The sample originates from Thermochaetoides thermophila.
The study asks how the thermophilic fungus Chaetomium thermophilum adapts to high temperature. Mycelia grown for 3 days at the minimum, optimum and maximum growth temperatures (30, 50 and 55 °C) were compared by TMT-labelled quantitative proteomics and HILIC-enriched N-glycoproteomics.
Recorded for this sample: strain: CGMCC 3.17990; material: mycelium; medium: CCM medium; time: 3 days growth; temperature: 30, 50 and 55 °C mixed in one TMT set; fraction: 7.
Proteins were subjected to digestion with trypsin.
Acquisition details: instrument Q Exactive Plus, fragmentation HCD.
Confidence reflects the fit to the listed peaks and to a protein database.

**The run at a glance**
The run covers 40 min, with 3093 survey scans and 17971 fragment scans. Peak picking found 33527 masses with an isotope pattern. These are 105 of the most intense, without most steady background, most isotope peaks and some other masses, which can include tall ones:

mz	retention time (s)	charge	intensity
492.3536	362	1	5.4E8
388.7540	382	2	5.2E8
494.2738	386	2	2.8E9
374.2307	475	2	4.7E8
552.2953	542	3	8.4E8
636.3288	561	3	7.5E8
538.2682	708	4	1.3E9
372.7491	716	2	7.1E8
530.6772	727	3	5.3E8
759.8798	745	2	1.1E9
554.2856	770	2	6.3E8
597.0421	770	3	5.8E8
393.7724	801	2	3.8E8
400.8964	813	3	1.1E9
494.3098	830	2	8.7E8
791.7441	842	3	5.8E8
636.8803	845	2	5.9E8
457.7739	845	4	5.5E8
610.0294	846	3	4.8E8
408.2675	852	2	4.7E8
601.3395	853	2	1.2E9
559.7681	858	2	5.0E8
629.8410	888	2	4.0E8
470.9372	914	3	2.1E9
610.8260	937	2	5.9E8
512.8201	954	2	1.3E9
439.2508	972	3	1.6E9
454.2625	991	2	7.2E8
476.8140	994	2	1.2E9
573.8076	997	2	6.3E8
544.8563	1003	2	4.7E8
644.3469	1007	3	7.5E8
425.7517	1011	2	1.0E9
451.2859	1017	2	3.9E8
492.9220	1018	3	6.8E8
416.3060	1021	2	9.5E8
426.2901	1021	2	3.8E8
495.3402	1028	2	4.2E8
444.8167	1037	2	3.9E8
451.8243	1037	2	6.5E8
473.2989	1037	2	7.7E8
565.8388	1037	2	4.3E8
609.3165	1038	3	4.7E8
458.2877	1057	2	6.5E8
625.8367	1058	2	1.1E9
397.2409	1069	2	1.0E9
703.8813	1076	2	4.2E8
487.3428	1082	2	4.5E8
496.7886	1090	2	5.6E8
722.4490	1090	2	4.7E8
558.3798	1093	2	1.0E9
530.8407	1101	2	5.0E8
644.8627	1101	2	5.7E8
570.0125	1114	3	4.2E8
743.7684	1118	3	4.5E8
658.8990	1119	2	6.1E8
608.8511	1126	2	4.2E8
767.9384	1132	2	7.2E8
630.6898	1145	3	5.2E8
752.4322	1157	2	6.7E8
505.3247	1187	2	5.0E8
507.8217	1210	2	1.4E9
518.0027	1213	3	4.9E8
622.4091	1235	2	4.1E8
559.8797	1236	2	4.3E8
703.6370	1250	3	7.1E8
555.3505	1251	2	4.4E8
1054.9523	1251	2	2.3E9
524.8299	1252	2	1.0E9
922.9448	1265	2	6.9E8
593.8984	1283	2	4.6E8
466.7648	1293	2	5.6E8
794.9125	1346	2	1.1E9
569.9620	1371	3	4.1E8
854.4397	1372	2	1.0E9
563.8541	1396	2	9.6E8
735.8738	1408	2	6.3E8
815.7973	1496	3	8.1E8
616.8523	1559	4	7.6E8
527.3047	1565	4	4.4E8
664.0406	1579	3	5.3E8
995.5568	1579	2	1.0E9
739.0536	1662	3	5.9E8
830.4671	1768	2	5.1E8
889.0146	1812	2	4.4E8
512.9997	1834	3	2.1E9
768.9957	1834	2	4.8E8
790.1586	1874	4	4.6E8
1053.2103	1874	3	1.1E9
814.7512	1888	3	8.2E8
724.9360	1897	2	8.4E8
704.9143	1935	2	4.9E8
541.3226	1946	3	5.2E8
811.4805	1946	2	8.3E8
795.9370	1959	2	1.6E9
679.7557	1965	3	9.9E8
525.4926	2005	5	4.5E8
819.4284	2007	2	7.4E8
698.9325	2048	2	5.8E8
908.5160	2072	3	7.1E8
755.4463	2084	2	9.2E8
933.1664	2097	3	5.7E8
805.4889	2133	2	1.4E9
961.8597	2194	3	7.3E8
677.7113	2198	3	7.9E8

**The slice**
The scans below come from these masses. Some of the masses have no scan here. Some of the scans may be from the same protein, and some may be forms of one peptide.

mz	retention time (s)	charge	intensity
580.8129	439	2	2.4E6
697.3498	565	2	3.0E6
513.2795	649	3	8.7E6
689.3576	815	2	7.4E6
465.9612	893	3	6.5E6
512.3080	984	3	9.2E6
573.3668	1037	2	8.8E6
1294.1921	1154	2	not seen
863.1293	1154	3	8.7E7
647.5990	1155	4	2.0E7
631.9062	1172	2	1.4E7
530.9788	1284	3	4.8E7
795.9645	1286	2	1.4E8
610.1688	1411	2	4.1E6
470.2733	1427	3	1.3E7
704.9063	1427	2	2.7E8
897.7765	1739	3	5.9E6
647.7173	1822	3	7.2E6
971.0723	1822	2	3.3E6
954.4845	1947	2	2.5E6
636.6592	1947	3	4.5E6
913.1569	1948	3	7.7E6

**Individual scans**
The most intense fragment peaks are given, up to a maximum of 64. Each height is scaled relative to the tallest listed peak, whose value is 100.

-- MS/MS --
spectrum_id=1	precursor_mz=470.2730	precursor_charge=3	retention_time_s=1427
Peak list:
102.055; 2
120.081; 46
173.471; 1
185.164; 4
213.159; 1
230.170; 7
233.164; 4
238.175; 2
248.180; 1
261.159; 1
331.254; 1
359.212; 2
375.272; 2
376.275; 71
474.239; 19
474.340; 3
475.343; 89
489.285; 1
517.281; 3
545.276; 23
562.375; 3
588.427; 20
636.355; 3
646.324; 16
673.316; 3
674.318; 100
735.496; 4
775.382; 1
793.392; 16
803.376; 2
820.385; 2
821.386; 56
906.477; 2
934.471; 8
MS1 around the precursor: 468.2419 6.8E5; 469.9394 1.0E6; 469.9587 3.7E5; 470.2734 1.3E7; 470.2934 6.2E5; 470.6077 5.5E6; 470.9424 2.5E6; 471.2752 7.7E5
Fragment annotation: 376.275 y1, 475.343 y2, 238.175 y2 2+, 588.427 y3, 735.496 y4, 359.212 b1, 474.239 b2, 545.276 b3, 674.318 b4, 821.386 b5, 934.471 b6, 803.376 b5-H2O, 517.281 a3, 646.324 a4, 793.392 a5, 906.477 a6, 185.164 int. LV-CO, 213.159 int. LV, 233.164 int. FL-CO, 261.159 int. FL, 102.055 imm. E, 120.081 imm. F, 230.170 cleaved tag
Interpretation: (+229.16)-EDAEFLVK(+229.16) (confident, 99%)
From: Urease accessory protein ureG-like protein (CTHT_0002190, G0RZ97, Chaetomium thermophilum)

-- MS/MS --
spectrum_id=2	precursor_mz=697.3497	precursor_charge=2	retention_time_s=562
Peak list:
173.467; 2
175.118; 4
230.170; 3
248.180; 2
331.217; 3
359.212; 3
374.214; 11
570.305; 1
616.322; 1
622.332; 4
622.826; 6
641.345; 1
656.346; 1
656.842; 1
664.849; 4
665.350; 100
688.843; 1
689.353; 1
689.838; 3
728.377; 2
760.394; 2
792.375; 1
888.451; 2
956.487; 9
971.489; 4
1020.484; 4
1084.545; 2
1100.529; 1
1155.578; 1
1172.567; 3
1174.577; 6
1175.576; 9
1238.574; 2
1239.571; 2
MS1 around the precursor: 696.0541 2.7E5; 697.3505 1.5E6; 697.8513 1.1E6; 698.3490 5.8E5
Fragment annotation: 175.118 y1, 374.214 y3, 689.353 y6, 760.394 y7, 888.451 y8, 359.212 b1, 792.375 b5, 1020.484 b7, 971.489 y9-CH4SO, 570.305 b3-CH4SO, 641.345 b4-CH4SO, 728.377 b5-CH4SO, 956.487 b7-CH4SO, 1084.545 b8-CH4SO, 1155.578 b9-CH4SO, 331.217 a1, 665.350 p-CH4SO 2+, 230.170 cleaved tag
Interpretation: (+229.16)-EM(+15.99)QASLDQAR (confident, 99%)
From: Putative poly(A) binding protein (CTHT_0046100, G0S9J4, Chaetomium thermophilum)

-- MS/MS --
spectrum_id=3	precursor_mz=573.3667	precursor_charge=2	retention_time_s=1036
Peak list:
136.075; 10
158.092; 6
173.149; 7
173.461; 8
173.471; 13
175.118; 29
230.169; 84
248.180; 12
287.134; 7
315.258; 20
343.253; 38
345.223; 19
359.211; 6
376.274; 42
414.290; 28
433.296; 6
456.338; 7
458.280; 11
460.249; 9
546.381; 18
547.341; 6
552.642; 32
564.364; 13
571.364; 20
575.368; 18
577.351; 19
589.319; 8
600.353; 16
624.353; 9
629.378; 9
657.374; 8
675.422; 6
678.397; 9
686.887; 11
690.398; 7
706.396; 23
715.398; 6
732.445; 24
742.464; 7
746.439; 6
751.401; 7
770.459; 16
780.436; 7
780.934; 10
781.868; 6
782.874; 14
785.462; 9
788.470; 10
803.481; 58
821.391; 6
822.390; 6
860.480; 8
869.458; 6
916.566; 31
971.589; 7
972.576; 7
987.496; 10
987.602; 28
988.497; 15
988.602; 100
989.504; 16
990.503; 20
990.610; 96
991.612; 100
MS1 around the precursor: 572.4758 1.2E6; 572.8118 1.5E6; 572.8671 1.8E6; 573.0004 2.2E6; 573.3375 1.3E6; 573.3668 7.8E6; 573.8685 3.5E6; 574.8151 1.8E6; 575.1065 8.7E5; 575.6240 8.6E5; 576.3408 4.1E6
Fragment annotation: 376.274 y1, 546.381 y3, 675.422 y4, 732.445 y5, 803.481 y6, 343.253 b1, 414.290 b2, 600.353 b4, 657.374 b5, 770.459 b6, 785.462 y6-H2O, 315.258 a1, 629.378 a5, 742.464 a6, 564.364 p-H2O 2+, 230.169 cleaved tag
Interpretation: (+229.16)-LAGEGLK(+229.16) (confident, 98%)
From: General negative regulator of transcription subunit (CTHT_0046170, G0S9K1, Chaetomium thermophilum)

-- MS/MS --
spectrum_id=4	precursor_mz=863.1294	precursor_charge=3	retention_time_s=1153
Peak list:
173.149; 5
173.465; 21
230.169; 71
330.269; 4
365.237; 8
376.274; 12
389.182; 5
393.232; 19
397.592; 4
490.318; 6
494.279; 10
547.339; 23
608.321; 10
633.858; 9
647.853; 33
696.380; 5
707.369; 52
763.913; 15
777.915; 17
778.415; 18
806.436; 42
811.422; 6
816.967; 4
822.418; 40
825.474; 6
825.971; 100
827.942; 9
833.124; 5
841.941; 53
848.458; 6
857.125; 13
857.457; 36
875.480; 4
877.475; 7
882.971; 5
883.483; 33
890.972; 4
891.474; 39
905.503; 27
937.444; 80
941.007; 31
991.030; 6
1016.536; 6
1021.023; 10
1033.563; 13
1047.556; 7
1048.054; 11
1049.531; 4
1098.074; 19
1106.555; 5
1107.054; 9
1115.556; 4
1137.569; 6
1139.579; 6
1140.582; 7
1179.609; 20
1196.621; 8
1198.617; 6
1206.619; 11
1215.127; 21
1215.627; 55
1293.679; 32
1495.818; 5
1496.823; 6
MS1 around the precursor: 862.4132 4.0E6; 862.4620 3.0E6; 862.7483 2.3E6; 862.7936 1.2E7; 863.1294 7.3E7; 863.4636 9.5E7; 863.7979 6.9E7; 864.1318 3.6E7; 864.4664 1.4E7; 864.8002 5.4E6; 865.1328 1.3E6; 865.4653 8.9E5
Fragment annotation: 376.274 y1, 490.318 y2, 547.339 y3, 707.369 y4, 806.436 y5, 905.503 y6, 1033.563 y7, 1196.621 y8, 1293.679 y9, 825.971 y10 2+, 883.483 y11 2+, 1047.556 y14 2+, 1098.074 y15 2+, 393.232 b1, 494.279 b2, 608.321 b3, 822.418 b5, 937.444 b6, 647.853 b7 2+, 696.380 b8 2+, 777.915 b9 2+, 841.941 b10 2+, 891.474 b11 2+, 941.007 b12 2+, 1021.023 b13 2+, 1049.531 b14 2+, 1106.555 b15 2+, 1016.536 y7-NH3, 1179.609 y8-NH3, 365.237 a1, 857.125 p-H2O 3+, 857.457 p-NH3 3+, 389.182 int. PYQ, 230.169 cleaved tag, 778.415 b9 2+ iso1, 1048.054 y14 2+ iso1, 1107.054 b15 2+ iso1
Interpretation: (+229.16)-YTNVDDK(+229.16)PYQVVC(+57.02)GNK(+229.16) (confident, 99%)
From: Allergen Asp f 4 (CTHT_0055620, G0SC22, Chaetomium thermophilum)

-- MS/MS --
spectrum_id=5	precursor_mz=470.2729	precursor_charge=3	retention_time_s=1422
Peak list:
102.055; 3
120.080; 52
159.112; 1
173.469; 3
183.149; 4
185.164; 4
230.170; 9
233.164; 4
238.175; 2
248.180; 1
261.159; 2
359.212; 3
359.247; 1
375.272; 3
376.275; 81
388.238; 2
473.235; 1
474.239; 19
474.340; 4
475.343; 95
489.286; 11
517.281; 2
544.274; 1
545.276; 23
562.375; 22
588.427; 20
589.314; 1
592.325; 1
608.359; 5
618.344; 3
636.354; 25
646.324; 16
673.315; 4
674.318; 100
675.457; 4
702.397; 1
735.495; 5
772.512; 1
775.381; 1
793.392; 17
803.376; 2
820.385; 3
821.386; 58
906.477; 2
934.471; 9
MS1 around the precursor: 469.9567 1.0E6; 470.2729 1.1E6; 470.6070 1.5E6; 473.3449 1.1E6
Same precursor as scan 1 and at about the same time. The peaks in common include scan 1's b4, b5, b6, y1, y2, y2 2+, y3 and y4.
Fragment annotation: 376.275 y1, 475.343 y2, 238.175 y2 2+, 588.427 y3, 735.495 y4, 359.212 b1, 474.239 b2, 545.276 b3, 674.318 b4, 821.386 b5, 934.471 b6, 359.247 y1-NH3, 803.376 b5-H2O, 517.281 a3, 646.324 a4, 793.392 a5, 906.477 a6, 233.164 int. FL-CO, 261.159 int. FL, 102.055 imm. E, 120.080 imm. F, 230.170 cleaved tag
Interpretation: (+229.16)-EDAEFLVK(+229.16) (confident, 99%)
From: Urease accessory protein ureG-like protein (CTHT_0002190, G0RZ97, Chaetomium thermophilum)

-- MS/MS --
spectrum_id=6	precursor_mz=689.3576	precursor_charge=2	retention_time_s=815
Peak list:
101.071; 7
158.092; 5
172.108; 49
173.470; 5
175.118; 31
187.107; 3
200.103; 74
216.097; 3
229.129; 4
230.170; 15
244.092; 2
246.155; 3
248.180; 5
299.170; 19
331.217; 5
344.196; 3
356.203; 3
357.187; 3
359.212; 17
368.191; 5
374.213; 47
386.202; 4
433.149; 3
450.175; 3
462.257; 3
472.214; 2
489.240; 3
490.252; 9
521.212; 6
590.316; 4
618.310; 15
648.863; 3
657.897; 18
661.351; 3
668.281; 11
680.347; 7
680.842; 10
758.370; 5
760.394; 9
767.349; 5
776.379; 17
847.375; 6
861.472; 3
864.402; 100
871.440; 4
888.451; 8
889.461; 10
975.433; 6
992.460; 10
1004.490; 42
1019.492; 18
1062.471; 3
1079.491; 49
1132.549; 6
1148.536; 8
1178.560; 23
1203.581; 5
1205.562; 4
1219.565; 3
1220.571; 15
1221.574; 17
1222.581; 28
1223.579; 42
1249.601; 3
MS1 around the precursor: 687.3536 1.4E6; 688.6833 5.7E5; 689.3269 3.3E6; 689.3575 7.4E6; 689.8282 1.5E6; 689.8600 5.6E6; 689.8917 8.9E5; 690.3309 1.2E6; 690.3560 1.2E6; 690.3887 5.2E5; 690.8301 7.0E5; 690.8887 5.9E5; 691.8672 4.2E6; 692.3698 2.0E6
Compared with scan 2, this peptide measures about 15.98 Da lighter. Recurring here: scan 2's b1, y1, y3, y7 and y8. Shifted by that mass: scan 2's b5 to 776.379, b7 to 1004.490.
Fragment annotation: 175.118 y1, 246.155 y2, 374.213 y3, 489.240 y4, 760.394 y7, 888.451 y8, 1019.492 y9, 359.212 b1, 490.252 b2, 618.310 b3, 776.379 b5, 889.461 b6, 1004.490 b7, 1132.549 b8, 1203.581 b9, 158.092 y1-NH3, 229.129 y2-NH3, 356.203 y3-H2O, 357.187 y3-NH3, 472.214 y4-NH3, 758.370 b5-H2O, 331.217 a1, 462.257 a2, 590.316 a3, 861.472 a6, 680.347 p-H2O 2+, 680.842 p-NH3 2+, 101.071 imm. Q, 230.170 cleaved tag
Interpretation: (+229.16)-EMQASLDQAR (fairly confident, 90%)
From: Putative poly(A) binding protein (CTHT_0046100, G0S9J4, Chaetomium thermophilum)

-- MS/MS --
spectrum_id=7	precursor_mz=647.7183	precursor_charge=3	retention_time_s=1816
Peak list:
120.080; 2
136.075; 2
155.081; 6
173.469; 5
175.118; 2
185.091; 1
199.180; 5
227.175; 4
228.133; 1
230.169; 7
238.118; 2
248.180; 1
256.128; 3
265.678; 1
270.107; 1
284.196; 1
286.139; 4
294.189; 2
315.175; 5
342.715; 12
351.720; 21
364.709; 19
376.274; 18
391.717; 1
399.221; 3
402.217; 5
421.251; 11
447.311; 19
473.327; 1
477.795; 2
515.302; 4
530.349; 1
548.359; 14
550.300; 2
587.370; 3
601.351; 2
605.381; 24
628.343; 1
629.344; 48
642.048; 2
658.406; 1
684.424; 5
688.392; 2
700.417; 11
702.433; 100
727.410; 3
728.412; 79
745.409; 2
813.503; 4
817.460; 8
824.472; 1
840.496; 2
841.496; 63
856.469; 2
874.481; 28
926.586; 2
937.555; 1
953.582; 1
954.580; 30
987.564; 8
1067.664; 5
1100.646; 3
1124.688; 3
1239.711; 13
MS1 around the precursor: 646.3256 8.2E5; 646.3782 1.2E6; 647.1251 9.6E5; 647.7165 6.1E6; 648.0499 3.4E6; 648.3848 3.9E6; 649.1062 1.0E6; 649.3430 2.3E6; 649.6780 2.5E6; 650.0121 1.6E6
Fragment annotation: 376.274 y1, 447.311 y2, 548.359 y3, 605.381 y4, 702.433 y5, 351.720 y5 2+, 817.460 y6, 874.481 y7, 987.564 y8, 1100.646 y9, 402.217 b2, 515.302 b3, 629.344 b4, 728.412 b5, 841.496 b6, 954.580 b7, 1067.664 b8, 1124.688 b9, 1239.711 b10, 530.349 y3-H2O, 265.678 y3-H2O 2+, 587.370 y4-H2O, 294.189 y4-H2O 2+, 684.424 y5-H2O, 342.715 y5-H2O 2+, 856.469 y7-H2O, 824.472 b6-NH3, 937.555 b7-NH3, 601.351 a4, 700.417 a5, 813.503 a6, 926.586 a7, 642.048 p-NH3 3+, 155.081 int. PG, 199.180 int. LL-CO, 227.175 int. LL, 228.133 int. IN, 238.118 int. PGT-H2O, 256.128 int. PGT, 270.107 int. GDP, 284.196 int. LLG, 286.139 int. LGD, 399.221 int. LLGD, 230.169 cleaved tag
Interpretation: (+229.16)-GDINVLLLGDPGTAK(+229.16) (confident, 99%)
From: DNA replication licensing factor MCM5 (CTHT_0028550, G0S7R5, Chaetomium thermophilum)

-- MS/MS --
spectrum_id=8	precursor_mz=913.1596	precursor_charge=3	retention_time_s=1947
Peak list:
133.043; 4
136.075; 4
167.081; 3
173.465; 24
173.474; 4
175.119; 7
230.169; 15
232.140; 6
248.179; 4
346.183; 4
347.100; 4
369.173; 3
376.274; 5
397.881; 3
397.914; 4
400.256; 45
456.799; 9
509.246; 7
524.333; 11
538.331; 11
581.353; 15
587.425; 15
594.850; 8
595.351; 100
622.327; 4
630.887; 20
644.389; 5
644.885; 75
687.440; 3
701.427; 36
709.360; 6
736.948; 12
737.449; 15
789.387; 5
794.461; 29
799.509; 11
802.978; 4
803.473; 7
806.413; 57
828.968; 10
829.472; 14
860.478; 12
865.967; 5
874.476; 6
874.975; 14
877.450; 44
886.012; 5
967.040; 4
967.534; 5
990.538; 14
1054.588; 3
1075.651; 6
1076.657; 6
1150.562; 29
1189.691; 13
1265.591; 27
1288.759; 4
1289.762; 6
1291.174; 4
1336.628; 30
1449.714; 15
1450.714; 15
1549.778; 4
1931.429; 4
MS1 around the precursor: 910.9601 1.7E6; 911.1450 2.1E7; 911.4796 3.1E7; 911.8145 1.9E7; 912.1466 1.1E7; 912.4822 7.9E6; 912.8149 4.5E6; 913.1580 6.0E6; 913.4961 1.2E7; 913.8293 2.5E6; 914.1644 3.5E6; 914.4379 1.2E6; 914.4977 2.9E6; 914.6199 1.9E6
Fragment annotation: 175.119 y1, 346.183 y3, 509.246 y4, 622.327 y5, 709.360 y6, 806.413 y7, 877.450 y8, 990.538 y9, 1150.562 y10, 1265.591 y11, 1336.628 y12, 1449.714 y13, 587.425 b1, 799.509 b3, 400.256 b3 2+, 456.799 b4 2+, 1075.651 b5, 538.331 b5 2+, 1189.691 b6, 595.351 b6 2+, 1288.759 b7, 644.885 b7 2+, 701.427 b8 2+, 736.948 b9 2+, 794.461 b10 2+, 874.476 b11 2+, 789.387 y7-NH3, 865.967 b11-NH3 2+, 347.100 int. ADC(+57.02), 133.043 imm. C(cam), 136.075 imm. Y, 230.169 cleaved tag, 737.449 b9 2+ iso1, 1076.657 b5 iso1, 1289.762 b7 iso1, 1450.714 y13 iso1
Interpretation: (+229.16)-K(+229.16)PDLYNVLADC(+57.02)IAPSIYGNR (confident, 99%)
From: DNA replication licensing factor MCM5 (CTHT_0028550, G0S7R5, Chaetomium thermophilum)

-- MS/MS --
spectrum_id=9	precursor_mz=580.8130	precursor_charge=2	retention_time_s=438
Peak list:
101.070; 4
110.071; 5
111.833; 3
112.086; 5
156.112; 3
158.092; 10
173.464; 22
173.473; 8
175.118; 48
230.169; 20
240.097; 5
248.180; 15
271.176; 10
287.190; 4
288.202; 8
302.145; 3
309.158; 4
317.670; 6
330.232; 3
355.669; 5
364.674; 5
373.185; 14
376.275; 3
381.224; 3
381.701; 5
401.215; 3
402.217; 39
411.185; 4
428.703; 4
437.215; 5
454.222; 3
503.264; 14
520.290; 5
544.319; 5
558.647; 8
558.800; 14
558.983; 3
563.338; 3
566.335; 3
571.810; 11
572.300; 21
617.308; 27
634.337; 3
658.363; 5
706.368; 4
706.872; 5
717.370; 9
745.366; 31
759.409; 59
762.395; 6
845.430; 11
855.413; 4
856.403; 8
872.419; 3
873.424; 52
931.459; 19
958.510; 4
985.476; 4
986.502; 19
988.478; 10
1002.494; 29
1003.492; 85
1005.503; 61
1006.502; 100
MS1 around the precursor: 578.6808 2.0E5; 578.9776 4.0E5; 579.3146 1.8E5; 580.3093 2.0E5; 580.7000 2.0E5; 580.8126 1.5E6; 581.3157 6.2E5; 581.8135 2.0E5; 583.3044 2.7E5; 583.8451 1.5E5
Fragment annotation: 175.118 y1, 288.202 y2, 544.319 y4, 658.363 y5, 759.409 y6, 287.190 b1, 402.217 b2, 503.264 b3, 617.308 b4, 745.366 b5, 873.424 b6, 986.502 b7, 158.092 y1-NH3, 271.176 y2-NH3, 855.413 b6-H2O, 856.403 b6-NH3, 717.370 a5, 845.430 a6, 958.510 a7, 571.810 p-H2O 2+, 572.300 p-NH3 2+, 101.070 imm. Q, 112.086 imm. R-NH3, 230.169 cleaved tag
Interpretation: (+229.16)-GDTNQQIR (confident, 99%)
From: DNA replication licensing factor MCM5 (CTHT_0028550, G0S7R5, Chaetomium thermophilum)

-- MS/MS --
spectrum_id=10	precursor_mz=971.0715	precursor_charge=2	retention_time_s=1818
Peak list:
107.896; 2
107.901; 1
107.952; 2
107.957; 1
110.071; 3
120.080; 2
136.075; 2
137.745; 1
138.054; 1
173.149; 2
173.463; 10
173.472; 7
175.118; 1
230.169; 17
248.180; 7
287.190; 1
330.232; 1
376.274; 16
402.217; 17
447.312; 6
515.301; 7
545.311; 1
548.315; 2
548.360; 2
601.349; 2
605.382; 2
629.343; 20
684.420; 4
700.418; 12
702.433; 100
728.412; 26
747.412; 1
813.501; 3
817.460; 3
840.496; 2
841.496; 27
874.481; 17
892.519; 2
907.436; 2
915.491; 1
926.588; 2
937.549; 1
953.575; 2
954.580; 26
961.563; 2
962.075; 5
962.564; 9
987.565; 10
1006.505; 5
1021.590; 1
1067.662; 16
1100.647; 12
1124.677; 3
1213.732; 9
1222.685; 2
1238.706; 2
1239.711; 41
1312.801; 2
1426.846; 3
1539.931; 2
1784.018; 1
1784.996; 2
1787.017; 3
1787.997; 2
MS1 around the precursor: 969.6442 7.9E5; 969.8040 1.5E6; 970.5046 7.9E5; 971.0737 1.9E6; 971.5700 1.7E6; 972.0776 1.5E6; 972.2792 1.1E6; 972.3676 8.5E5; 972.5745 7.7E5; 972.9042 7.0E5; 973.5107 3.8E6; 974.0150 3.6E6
The same neutral mass as scan 7, in a different charge state and at about the same time. Recurring here: scan 7's y2, y3, y4, y5, y6, y7, y8 and y9.
Fragment annotation: 376.274 y1, 447.312 y2, 548.360 y3, 605.382 y4, 702.433 y5, 817.460 y6, 874.481 y7, 987.565 y8, 1100.647 y9, 1213.732 y10, 1312.801 y11, 1426.846 y12, 1539.931 y13, 287.190 b1, 402.217 b2, 515.301 b3, 629.343 b4, 728.412 b5, 841.496 b6, 954.580 b7, 1067.662 b8, 1124.677 b9, 1239.711 b10, 684.420 y5-H2O, 937.549 b7-NH3, 1222.685 b10-NH3, 601.349 a4, 700.418 a5, 813.501 a6, 926.588 a7, 962.075 p-H2O 2+, 962.564 p-NH3 2+, 230.169 cleaved tag
Interpretation: (+229.16)-GDINVLLLGDPGTAK(+229.16) (confident, 99%)
From: DNA replication licensing factor MCM5 (CTHT_0028550, G0S7R5, Chaetomium thermophilum)

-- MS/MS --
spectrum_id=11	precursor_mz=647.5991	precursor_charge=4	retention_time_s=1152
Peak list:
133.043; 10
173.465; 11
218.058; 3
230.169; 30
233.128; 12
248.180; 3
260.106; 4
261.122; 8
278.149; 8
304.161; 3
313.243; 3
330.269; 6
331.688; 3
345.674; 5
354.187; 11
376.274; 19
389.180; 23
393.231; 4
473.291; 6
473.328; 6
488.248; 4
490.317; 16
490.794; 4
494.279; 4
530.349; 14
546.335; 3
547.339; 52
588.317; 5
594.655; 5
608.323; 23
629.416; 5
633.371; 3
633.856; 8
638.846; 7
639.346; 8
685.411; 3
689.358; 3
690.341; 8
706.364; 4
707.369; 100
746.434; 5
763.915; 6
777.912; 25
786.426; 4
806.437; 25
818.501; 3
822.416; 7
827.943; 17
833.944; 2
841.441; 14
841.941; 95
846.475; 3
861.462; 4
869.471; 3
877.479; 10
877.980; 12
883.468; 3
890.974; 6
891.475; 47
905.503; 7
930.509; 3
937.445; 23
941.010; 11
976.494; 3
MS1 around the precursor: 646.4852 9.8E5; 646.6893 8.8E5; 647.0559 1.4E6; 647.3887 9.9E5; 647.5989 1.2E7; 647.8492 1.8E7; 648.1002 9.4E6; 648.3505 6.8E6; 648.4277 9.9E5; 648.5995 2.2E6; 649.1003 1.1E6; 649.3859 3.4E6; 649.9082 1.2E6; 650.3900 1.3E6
The same neutral mass as scan 4, in a different charge state and at about the same time. The peaks in common include that scan's b11 2+, b12 2+, y1, y2, y3, y4, y5 and y6.
Fragment annotation: 376.274 y1, 490.317 y2, 547.339 y3, 707.369 y4, 354.187 y4 2+, 806.437 y5, 905.503 y6, 393.231 b1, 494.279 b2, 608.323 b3, 822.416 b5, 937.445 b6, 777.912 b9 2+, 841.941 b10 2+, 891.475 b11 2+, 941.010 b12 2+, 473.291 y2-NH3, 689.358 y4-H2O, 690.341 y4-NH3, 345.674 y4-NH3 2+, 638.846 b7-H2O 2+, 639.346 b7-NH3 2+, 218.058 int. C(+57.02)G, 233.128 int. PY-CO, 260.106 int. VC(+57.02), 261.122 int. PY, 389.180 int. PYQ, 488.248 int. PYQV, 588.317 int. DDK(+229.16), 746.434 int. K(+229.16)PYQ, 133.043 imm. C(cam), 230.169 cleaved tag
Interpretation: (+229.16)-YTNVDDK(+229.16)PYQVVC(+57.02)GNK(+229.16) (confident, 99%)
From: Allergen Asp f 4 (CTHT_0055620, G0SC22, Chaetomium thermophilum)

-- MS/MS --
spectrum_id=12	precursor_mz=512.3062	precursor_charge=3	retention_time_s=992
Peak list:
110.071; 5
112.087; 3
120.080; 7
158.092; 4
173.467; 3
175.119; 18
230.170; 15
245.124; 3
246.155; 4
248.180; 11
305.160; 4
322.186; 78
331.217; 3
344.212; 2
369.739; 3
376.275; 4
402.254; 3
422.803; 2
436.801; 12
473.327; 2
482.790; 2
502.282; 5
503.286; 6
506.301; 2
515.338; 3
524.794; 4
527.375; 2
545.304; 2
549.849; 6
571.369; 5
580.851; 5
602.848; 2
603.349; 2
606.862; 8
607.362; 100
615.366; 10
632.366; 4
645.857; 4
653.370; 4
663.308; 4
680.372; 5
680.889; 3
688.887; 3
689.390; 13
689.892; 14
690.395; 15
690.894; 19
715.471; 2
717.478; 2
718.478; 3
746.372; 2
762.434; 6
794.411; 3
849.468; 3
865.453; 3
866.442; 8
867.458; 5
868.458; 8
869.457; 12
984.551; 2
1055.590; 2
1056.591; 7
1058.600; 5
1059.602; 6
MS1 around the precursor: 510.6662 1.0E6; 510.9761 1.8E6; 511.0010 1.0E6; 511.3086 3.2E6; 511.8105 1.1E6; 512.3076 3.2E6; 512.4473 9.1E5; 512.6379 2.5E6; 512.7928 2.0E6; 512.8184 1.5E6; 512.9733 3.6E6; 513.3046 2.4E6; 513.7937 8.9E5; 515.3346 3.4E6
Fragment annotation: 175.119 y1, 322.186 y2, 663.308 y5, 602.848 y8 2+, 331.217 b1, 402.254 b2, 515.338 b3, 436.801 b4 2+, 549.849 b6 2+, 607.362 b7 2+, 680.889 b8 2+, 158.092 y1-NH3, 305.160 y2-NH3, 506.301 p-H2O 3+, 112.087 imm. R-NH3, 120.080 imm. F, 230.170 cleaved tag, 603.349 y8 2+ iso1
Interpretation: (+229.16)-TALK(+229.16)PEDFR (fairly confident, 90%)
From: vesicle-fusing ATPase (CTHT_0018520, G0S2U5, Chaetomium thermophilum)

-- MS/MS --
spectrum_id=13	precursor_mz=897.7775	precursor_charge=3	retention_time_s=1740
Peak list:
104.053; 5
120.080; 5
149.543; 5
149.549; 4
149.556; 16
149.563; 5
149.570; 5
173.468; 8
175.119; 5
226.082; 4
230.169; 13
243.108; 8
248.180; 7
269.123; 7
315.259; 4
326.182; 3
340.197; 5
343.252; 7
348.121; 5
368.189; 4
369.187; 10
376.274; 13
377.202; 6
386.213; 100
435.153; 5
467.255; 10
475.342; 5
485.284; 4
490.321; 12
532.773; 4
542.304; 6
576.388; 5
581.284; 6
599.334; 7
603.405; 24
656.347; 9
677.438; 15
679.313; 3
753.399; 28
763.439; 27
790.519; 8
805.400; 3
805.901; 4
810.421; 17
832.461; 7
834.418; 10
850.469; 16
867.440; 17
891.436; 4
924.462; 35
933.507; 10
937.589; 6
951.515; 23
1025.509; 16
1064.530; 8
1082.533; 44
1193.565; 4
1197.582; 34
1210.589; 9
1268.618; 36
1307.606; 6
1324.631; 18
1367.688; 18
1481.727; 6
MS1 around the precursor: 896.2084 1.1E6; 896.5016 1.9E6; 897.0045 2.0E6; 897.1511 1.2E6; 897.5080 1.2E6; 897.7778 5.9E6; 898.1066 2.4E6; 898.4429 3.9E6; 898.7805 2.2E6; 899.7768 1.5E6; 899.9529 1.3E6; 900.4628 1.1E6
Fragment annotation: 175.119 y1, 386.213 y4, 485.284 y5, 542.304 y6, 656.347 y8, 753.399 y9, 377.202 y9 2+, 810.421 y10, 867.440 y11, 924.462 y12, 1025.509 y13, 1082.533 y14, 1210.589 y15, 1324.631 y16, 343.252 b1, 490.321 b2, 603.405 b3, 763.439 b4, 850.469 b5, 951.515 b6, 1197.582 b8, 1268.618 b9, 1367.688 b10, 1481.727 b11, 369.187 y4-NH3, 1193.565 y15-NH3, 1307.606 y16-NH3, 832.461 b5-H2O, 933.507 b6-H2O, 315.259 a1, 243.108 int. NQ, 269.123 int. GGGP, 348.121 int. TMD, 368.189 int. PGGGV, 435.153 int. STMD, 104.053 imm. M, 120.080 imm. F, 230.169 cleaved tag
Interpretation: (+229.16)-LFLC(+57.02)STMDAVNQGTGGGPGGGVPGGR (confident, 99%)
From: DNA replication licensing factor MCM5 (CTHT_0028550, G0S7R5, Chaetomium thermophilum)

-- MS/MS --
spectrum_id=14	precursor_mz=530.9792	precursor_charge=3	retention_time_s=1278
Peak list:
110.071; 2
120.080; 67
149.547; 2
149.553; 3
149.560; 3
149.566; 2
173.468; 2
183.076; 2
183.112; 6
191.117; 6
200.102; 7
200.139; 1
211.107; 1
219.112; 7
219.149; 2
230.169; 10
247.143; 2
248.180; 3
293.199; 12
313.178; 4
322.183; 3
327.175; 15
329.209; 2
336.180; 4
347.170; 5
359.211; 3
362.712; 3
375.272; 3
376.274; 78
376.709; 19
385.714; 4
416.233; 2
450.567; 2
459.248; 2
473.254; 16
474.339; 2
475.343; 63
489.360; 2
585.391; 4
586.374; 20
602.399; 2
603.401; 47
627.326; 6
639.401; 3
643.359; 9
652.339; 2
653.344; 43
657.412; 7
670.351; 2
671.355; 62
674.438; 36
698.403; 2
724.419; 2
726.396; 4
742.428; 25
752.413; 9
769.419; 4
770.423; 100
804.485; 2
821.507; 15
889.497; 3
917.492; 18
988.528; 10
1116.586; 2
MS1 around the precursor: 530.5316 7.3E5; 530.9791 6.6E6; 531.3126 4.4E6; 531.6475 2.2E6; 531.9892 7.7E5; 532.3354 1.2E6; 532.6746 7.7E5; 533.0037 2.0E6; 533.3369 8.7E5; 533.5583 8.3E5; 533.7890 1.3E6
Fragment annotation: 376.274 y1, 475.343 y2, 603.401 y3, 674.438 y4, 821.507 y5, 359.211 b1, 416.233 b2, 473.254 b3, 671.355 b5, 770.423 b6, 917.492 b7, 988.528 b8, 1116.586 b9, 585.391 y3-H2O, 586.374 y3-NH3, 657.412 y4-NH3, 329.209 y4-NH3 2+, 804.485 y5-NH3, 653.344 b5-H2O, 752.413 b6-H2O, 643.359 a5, 742.428 a6, 889.497 a7, 191.117 int. FA-CO, 200.102 int. AQ, 219.112 int. FA, 219.149 int. VF-CO, 247.143 int. VF, 347.170 int. FAQ, 120.080 imm. F, 230.169 cleaved tag
Interpretation: (+229.16)-EGGPTVFAQVK(+229.16) (confident, 99%)
From: Urease accessory protein ureG-like protein (CTHT_0002190, G0RZ97, Chaetomium thermophilum)

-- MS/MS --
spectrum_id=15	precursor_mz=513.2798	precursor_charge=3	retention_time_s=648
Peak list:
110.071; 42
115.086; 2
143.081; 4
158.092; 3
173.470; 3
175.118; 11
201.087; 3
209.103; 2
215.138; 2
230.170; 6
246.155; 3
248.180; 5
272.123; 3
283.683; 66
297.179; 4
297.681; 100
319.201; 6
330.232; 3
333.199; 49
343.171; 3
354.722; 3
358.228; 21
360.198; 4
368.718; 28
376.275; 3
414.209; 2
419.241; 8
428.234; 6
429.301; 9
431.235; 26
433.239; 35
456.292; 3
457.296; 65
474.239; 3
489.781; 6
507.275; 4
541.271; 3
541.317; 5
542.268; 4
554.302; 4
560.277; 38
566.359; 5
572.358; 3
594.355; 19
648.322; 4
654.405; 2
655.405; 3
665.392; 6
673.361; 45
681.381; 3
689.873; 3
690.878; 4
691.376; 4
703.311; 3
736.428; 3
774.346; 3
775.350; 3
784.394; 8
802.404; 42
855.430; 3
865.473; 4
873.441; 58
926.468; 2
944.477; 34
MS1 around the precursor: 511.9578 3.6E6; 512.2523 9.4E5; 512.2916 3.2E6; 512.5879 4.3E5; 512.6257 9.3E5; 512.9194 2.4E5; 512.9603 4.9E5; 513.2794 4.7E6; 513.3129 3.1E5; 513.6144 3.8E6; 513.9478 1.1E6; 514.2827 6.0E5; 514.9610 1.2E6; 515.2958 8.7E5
Fragment annotation: 175.118 y1, 246.155 y2, 360.198 y3, 431.235 y4, 560.277 y5, 673.361 y6, 802.404 y7, 873.441 y8, 944.477 y9, 541.271 y10 2+, 358.228 b1, 457.296 b2, 594.355 b3, 297.681 b3 2+, 665.392 b4, 333.199 b4 2+, 736.428 b5, 368.718 b5 2+, 865.473 b6, 433.239 b6 2+, 489.781 b7 2+, 554.302 b8 2+, 158.092 y1-NH3, 343.171 y3-NH3, 414.209 y4-NH3, 542.268 y5-H2O, 784.394 y7-H2O, 855.430 y8-H2O, 926.468 y9-H2O, 330.232 a1, 429.301 a2, 566.359 a3, 507.275 p-H2O 3+, 115.086 int. AA-CO, 143.081 int. AA, 201.087 int. AE, 209.103 int. HA, 272.123 int. AAE, 110.071 imm. H, 230.170 cleaved tag
Interpretation: (+229.16)-QVHAAELEANAR (confident, 99%)
From: DNA replication licensing factor MCM5 (CTHT_0028550, G0S7R5, Chaetomium thermophilum)

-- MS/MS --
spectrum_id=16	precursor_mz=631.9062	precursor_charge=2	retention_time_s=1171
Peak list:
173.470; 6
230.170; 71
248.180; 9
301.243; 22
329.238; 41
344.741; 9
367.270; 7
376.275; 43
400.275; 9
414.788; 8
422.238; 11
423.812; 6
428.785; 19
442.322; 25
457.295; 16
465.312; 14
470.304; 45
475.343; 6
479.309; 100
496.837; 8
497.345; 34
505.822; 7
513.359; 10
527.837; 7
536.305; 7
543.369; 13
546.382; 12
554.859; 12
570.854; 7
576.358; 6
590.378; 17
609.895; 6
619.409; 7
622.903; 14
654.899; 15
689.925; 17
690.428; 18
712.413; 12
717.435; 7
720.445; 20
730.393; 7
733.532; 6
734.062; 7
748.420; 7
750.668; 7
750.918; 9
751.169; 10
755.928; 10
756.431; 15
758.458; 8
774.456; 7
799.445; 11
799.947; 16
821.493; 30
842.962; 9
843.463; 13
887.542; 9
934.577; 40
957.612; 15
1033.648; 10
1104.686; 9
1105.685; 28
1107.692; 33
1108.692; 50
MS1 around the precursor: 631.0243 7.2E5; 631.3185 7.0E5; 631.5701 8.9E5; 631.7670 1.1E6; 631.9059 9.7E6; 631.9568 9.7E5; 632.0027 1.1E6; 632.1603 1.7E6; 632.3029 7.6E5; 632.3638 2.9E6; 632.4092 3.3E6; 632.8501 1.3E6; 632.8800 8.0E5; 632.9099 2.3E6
Fragment annotation: 376.275 y1, 546.382 y3, 720.445 y5, 821.493 y6, 934.577 y7, 329.238 b1, 442.322 b2, 543.369 b3, 717.435 b5, 774.456 b6, 887.542 b7, 301.243 a1, 622.903 p-H2O 2+, 230.170 cleaved tag
Interpretation: (+229.16)-VLTSSGLK(+229.16) (confident, 99%)
From: Dihydroxyacetone kinase-like protein (CTHT_0061350, G0SFA4, Chaetomium thermophilum)

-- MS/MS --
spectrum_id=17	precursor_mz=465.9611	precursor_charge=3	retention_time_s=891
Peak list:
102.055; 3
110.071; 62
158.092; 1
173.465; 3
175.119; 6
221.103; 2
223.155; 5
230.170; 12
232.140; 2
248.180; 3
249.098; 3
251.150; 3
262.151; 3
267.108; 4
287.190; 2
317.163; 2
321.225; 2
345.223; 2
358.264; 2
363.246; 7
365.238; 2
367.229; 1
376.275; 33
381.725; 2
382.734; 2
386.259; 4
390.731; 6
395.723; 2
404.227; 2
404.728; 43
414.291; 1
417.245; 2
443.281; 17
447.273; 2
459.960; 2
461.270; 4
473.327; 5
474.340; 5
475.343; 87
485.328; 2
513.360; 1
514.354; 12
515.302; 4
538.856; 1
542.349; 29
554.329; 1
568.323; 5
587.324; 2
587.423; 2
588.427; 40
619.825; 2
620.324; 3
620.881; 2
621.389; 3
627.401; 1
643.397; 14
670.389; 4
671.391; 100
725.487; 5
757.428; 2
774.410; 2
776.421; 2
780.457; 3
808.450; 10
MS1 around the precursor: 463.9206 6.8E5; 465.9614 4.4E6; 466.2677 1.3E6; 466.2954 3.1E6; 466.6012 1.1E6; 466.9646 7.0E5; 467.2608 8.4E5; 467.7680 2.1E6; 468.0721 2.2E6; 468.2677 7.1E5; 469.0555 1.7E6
Fragment annotation: 376.275 y1, 475.343 y2, 588.427 y3, 725.487 y4, 363.246 y4 2+, 287.190 b1, 386.259 b2, 443.281 b3, 542.349 b4, 671.391 b5, 808.450 b6, 404.728 b6 2+, 461.270 b7 2+, 395.723 b6-H2O 2+, 358.264 a2, 514.354 a4, 643.397 a5, 780.457 a6, 459.960 p-H2O 3+, 223.155 int. HI-CO, 249.098 int. EH-H2O, 251.150 int. HI, 267.108 int. EH, 102.055 imm. E, 110.071 imm. H, 230.170 cleaved tag
Interpretation: (+229.16)-GVGVEHIVK(+229.16) (confident, 99%)
From: Urease accessory protein ureG-like protein (CTHT_0002190, G0RZ97, Chaetomium thermophilum)

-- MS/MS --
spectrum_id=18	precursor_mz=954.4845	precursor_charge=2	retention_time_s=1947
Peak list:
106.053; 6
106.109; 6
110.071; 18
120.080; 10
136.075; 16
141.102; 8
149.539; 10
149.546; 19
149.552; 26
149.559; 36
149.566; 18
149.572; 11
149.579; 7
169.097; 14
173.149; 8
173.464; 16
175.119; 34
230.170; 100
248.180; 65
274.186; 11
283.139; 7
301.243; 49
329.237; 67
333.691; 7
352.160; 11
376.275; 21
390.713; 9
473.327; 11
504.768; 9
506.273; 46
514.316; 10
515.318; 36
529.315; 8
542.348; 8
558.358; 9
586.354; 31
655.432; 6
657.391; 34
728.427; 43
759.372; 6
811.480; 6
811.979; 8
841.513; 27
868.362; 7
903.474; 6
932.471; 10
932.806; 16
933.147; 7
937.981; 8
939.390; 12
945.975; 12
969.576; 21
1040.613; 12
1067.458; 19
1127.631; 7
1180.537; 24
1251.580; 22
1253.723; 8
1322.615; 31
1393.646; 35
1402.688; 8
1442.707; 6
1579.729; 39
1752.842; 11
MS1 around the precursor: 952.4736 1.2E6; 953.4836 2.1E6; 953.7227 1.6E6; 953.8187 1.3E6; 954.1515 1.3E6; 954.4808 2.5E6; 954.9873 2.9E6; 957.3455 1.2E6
Fragment annotation: 175.119 y1, 506.273 y4, 868.362 y7, 1067.458 y9, 1180.537 y10, 1251.580 y11, 1322.615 y12, 1393.646 y13, 1579.729 y14, 329.237 b1, 515.318 b2, 586.354 b3, 657.391 b4, 728.427 b5, 841.513 b6, 969.576 b7, 1040.613 b8, 1127.631 b9, 1402.688 b11, 301.243 a1, 558.358 a3, 945.975 p-NH3 2+, 230.170 cleaved tag
Interpretation: (+229.16)-VWAAALQASC(+57.02)DSMLR (confident, 99%)
From: Dihydroxyacetone kinase-like protein (CTHT_0061350, G0SFA4, Chaetomium thermophilum)

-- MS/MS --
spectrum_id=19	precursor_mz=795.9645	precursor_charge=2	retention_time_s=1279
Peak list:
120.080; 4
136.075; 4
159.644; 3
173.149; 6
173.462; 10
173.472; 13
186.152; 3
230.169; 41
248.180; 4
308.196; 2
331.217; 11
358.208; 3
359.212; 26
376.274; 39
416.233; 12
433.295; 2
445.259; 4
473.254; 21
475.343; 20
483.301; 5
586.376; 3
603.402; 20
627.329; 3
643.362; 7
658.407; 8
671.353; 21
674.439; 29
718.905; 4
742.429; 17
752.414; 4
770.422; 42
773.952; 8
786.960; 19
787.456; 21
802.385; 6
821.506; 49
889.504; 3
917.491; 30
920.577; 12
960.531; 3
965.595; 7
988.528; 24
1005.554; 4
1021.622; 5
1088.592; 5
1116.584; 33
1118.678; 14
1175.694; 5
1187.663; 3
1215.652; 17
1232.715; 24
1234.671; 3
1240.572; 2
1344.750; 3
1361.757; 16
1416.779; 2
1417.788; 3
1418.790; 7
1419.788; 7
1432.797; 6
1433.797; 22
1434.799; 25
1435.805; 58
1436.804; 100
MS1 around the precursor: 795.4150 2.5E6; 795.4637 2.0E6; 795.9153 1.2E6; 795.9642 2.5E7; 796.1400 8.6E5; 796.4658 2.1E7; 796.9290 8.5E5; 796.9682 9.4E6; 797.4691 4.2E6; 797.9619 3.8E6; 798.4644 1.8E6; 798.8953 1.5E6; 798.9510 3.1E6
The same neutral mass as scan 14, at another charge and at about the same time. Recurring here: that scan's b7, b8, b9, y1, y2, y3, y4 and y5.
Fragment annotation: 376.274 y1, 475.343 y2, 603.402 y3, 674.439 y4, 821.506 y5, 920.577 y6, 1021.622 y7, 1118.678 y8, 1175.694 y9, 1232.715 y10, 359.212 b1, 416.233 b2, 473.254 b3, 671.353 b5, 770.422 b6, 917.491 b7, 988.528 b8, 1116.584 b9, 1215.652 b10, 586.376 y3-NH3, 752.414 b6-H2O, 331.217 a1, 445.259 a3, 643.362 a5, 742.429 a6, 960.531 a8, 1088.592 a9, 1187.663 a10, 786.960 p-H2O 2+, 787.456 p-NH3 2+, 120.080 imm. F, 230.169 cleaved tag
Interpretation: (+229.16)-EGGPTVFAQVK(+229.16) (confident, 99%)
From: Urease accessory protein ureG-like protein (CTHT_0002190, G0RZ97, Chaetomium thermophilum)

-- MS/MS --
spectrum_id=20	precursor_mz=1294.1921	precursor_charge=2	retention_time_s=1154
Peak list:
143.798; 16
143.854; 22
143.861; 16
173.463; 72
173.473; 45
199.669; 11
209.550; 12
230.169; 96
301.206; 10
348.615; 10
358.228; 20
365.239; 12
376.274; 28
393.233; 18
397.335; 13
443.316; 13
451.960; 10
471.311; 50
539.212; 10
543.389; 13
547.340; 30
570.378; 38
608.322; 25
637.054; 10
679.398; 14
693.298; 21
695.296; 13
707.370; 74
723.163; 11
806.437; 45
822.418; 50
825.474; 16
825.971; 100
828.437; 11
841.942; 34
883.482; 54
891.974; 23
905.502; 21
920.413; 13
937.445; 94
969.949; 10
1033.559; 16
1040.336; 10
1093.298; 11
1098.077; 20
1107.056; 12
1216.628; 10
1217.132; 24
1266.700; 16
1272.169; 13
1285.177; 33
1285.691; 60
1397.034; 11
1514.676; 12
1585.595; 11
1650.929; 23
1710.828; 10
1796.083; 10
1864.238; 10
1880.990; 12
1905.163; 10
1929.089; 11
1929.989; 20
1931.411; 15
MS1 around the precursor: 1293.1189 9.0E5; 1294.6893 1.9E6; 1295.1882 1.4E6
Same neutral mass as scan 11, at another charge and at about the same time. The peaks in common include scan 11's b5, b6, b10 2+, y1, y3, y4, y5 and y6.
Fragment annotation: 376.274 y1, 547.340 y3, 707.370 y4, 806.437 y5, 905.502 y6, 1033.559 y7, 1650.929 y10, 825.971 y10 2+, 883.482 y11 2+, 1098.077 y15 2+, 393.233 b1, 608.322 b3, 822.418 b5, 937.445 b6, 841.942 b10 2+, 1880.990 b12, 920.413 b6-NH3, 365.239 a1, 1285.177 p-H2O 2+, 230.169 cleaved tag
Interpretation: (+229.16)-YTNVDDK(+229.16)PYQVVC(+57.02)GNK(+229.16) (fairly confident, 95%)
From: Allergen Asp f 4 (CTHT_0055620, G0SC22, Chaetomium thermophilum)

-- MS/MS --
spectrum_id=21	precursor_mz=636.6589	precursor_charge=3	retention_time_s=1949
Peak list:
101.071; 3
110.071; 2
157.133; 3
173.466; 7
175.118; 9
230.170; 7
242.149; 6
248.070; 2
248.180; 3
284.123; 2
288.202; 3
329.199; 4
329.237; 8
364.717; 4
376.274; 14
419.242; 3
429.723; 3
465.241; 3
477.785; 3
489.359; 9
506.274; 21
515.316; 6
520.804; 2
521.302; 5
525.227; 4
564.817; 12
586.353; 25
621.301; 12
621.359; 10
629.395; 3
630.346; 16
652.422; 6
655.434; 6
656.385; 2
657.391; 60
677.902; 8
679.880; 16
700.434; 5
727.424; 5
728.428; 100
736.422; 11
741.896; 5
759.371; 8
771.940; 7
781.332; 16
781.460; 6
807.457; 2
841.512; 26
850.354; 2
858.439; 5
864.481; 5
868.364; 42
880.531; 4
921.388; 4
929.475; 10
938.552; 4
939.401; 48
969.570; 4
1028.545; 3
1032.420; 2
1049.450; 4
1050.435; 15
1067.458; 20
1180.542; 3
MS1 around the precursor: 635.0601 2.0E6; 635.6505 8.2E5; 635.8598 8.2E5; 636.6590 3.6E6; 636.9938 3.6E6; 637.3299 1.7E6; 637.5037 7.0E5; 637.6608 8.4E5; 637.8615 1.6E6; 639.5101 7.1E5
Same neutral mass as scan 18, in a different charge state and at about the same time. Recurring here: that scan's b5, b6, b7, y1, y4, y7, y9 and y10.
Fragment annotation: 175.118 y1, 288.202 y2, 419.242 y3, 506.274 y4, 621.301 y5, 781.332 y6, 868.364 y7, 939.401 y8, 1067.458 y9, 1180.542 y10, 329.237 b1, 515.316 b2, 586.353 b3, 657.391 b4, 728.428 b5, 841.512 b6, 969.570 b7, 850.354 y7-H2O, 921.388 y8-H2O, 1049.450 y9-H2O, 1050.435 y9-NH3, 525.227 y9-H2O 2+, 629.395 a4, 700.434 a5, 242.149 int. LQ, 248.070 int. SC(+57.02), 101.071 imm. Q, 230.170 cleaved tag
Interpretation: (+229.16)-VWAAALQASC(+57.02)DSMLR (confident, 99%)
From: Dihydroxyacetone kinase-like protein (CTHT_0061350, G0SFA4, Chaetomium thermophilum)
Likely co-fragmented peptide: (+229.16)-AEEEAVAVVEYIK(+229.16) [z=3] - 376.274 y1, 489.359 y2, 652.422 y3, 759.371 b5, 781.460 y4, 858.439 b6, 880.531 y5, 929.475 b7, 1028.545 b8

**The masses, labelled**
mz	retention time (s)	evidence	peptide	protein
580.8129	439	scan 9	(+229.16)-GDTNQQIR	DNA replication licensing factor MCM5 (G0S7R5)
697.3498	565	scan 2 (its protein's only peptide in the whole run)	(+229.16)-EM(+15.99)QASLDQAR	Putative poly(A) binding protein (G0S9J4) (rests on one peptide)
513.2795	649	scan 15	(+229.16)-QVHAAELEANAR	DNA replication licensing factor MCM5 (G0S7R5)
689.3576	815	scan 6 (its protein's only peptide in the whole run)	(+229.16)-EMQASLDQAR	Putative poly(A) binding protein (G0S9J4) (rests on one peptide)
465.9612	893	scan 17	(+229.16)-GVGVEHIVK(+229.16)	Urease accessory protein ureG-like protein (G0RZ97)
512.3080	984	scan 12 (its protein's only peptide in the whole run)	(+229.16)-TALK(+229.16)PEDFR	vesicle-fusing ATPase (G0S2U5) (rests on one peptide)
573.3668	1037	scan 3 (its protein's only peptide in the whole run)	(+229.16)-LAGEGLK(+229.16)	General negative regulator of transcription subunit (G0S9K1) (rests on one peptide)
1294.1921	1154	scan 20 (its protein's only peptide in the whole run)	(+229.16)-YTNVDDK(+229.16)PYQVVC(+57.02)GNK(+229.16)	Allergen Asp f 4 (G0SC22) (rests on one peptide)
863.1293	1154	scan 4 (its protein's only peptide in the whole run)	(+229.16)-YTNVDDK(+229.16)PYQVVC(+57.02)GNK(+229.16)	Allergen Asp f 4 (G0SC22) (rests on one peptide)
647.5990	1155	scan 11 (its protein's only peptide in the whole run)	(+229.16)-YTNVDDK(+229.16)PYQVVC(+57.02)GNK(+229.16)	Allergen Asp f 4 (G0SC22) (rests on one peptide)
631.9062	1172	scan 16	(+229.16)-VLTSSGLK(+229.16)	Dihydroxyacetone kinase-like protein (G0SFA4)
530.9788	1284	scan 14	(+229.16)-EGGPTVFAQVK(+229.16)	Urease accessory protein ureG-like protein (G0RZ97)
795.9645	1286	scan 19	(+229.16)-EGGPTVFAQVK(+229.16)	Urease accessory protein ureG-like protein (G0RZ97)
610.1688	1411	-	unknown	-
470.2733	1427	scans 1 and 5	(+229.16)-EDAEFLVK(+229.16)	Urease accessory protein ureG-like protein (G0RZ97)
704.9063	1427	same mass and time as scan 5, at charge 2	(+229.16)-EDAEFLVK(+229.16)	Urease accessory protein ureG-like protein (G0RZ97)
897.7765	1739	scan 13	(+229.16)-LFLC(+57.02)STMDAVNQGTGGGPGGGVPGGR	DNA replication licensing factor MCM5 (G0S7R5)
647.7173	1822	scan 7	(+229.16)-GDINVLLLGDPGTAK(+229.16)	DNA replication licensing factor MCM5 (G0S7R5)
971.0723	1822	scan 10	(+229.16)-GDINVLLLGDPGTAK(+229.16)	DNA replication licensing factor MCM5 (G0S7R5)
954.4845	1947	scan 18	(+229.16)-VWAAALQASC(+57.02)DSMLR	Dihydroxyacetone kinase-like protein (G0SFA4)
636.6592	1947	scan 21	(+229.16)-VWAAALQASC(+57.02)DSMLR	Dihydroxyacetone kinase-like protein (G0SFA4)
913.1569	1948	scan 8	(+229.16)-K(+229.16)PDLYNVLADC(+57.02)IAPSIYGNR	DNA replication licensing factor MCM5 (G0S7R5)

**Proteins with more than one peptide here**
- Scans 1, 5, 14, 17 and 19: 3 peptides of Urease accessory protein ureG-like protein (CTHT_0002190, G0RZ97, Chaetomium thermophilum). These scans cover residues 90-97, 216-226 and 228-236 of its 269 residues.
- Scans 7, 8, 9, 10, 13 and 15: 5 peptides of DNA replication licensing factor MCM5 (CTHT_0028550, G0S7R5, Chaetomium thermophilum). These scans cover residues 20-27, 316-335, 361-375, 556-567 and 607-632 of its 702 residues.
- Scans 16, 18 and 21: 2 peptides of Dihydroxyacetone kinase-like protein (CTHT_0061350, G0SFA4, Chaetomium thermophilum). These scans cover residues 380-387 and 493-507 of its 592 residues.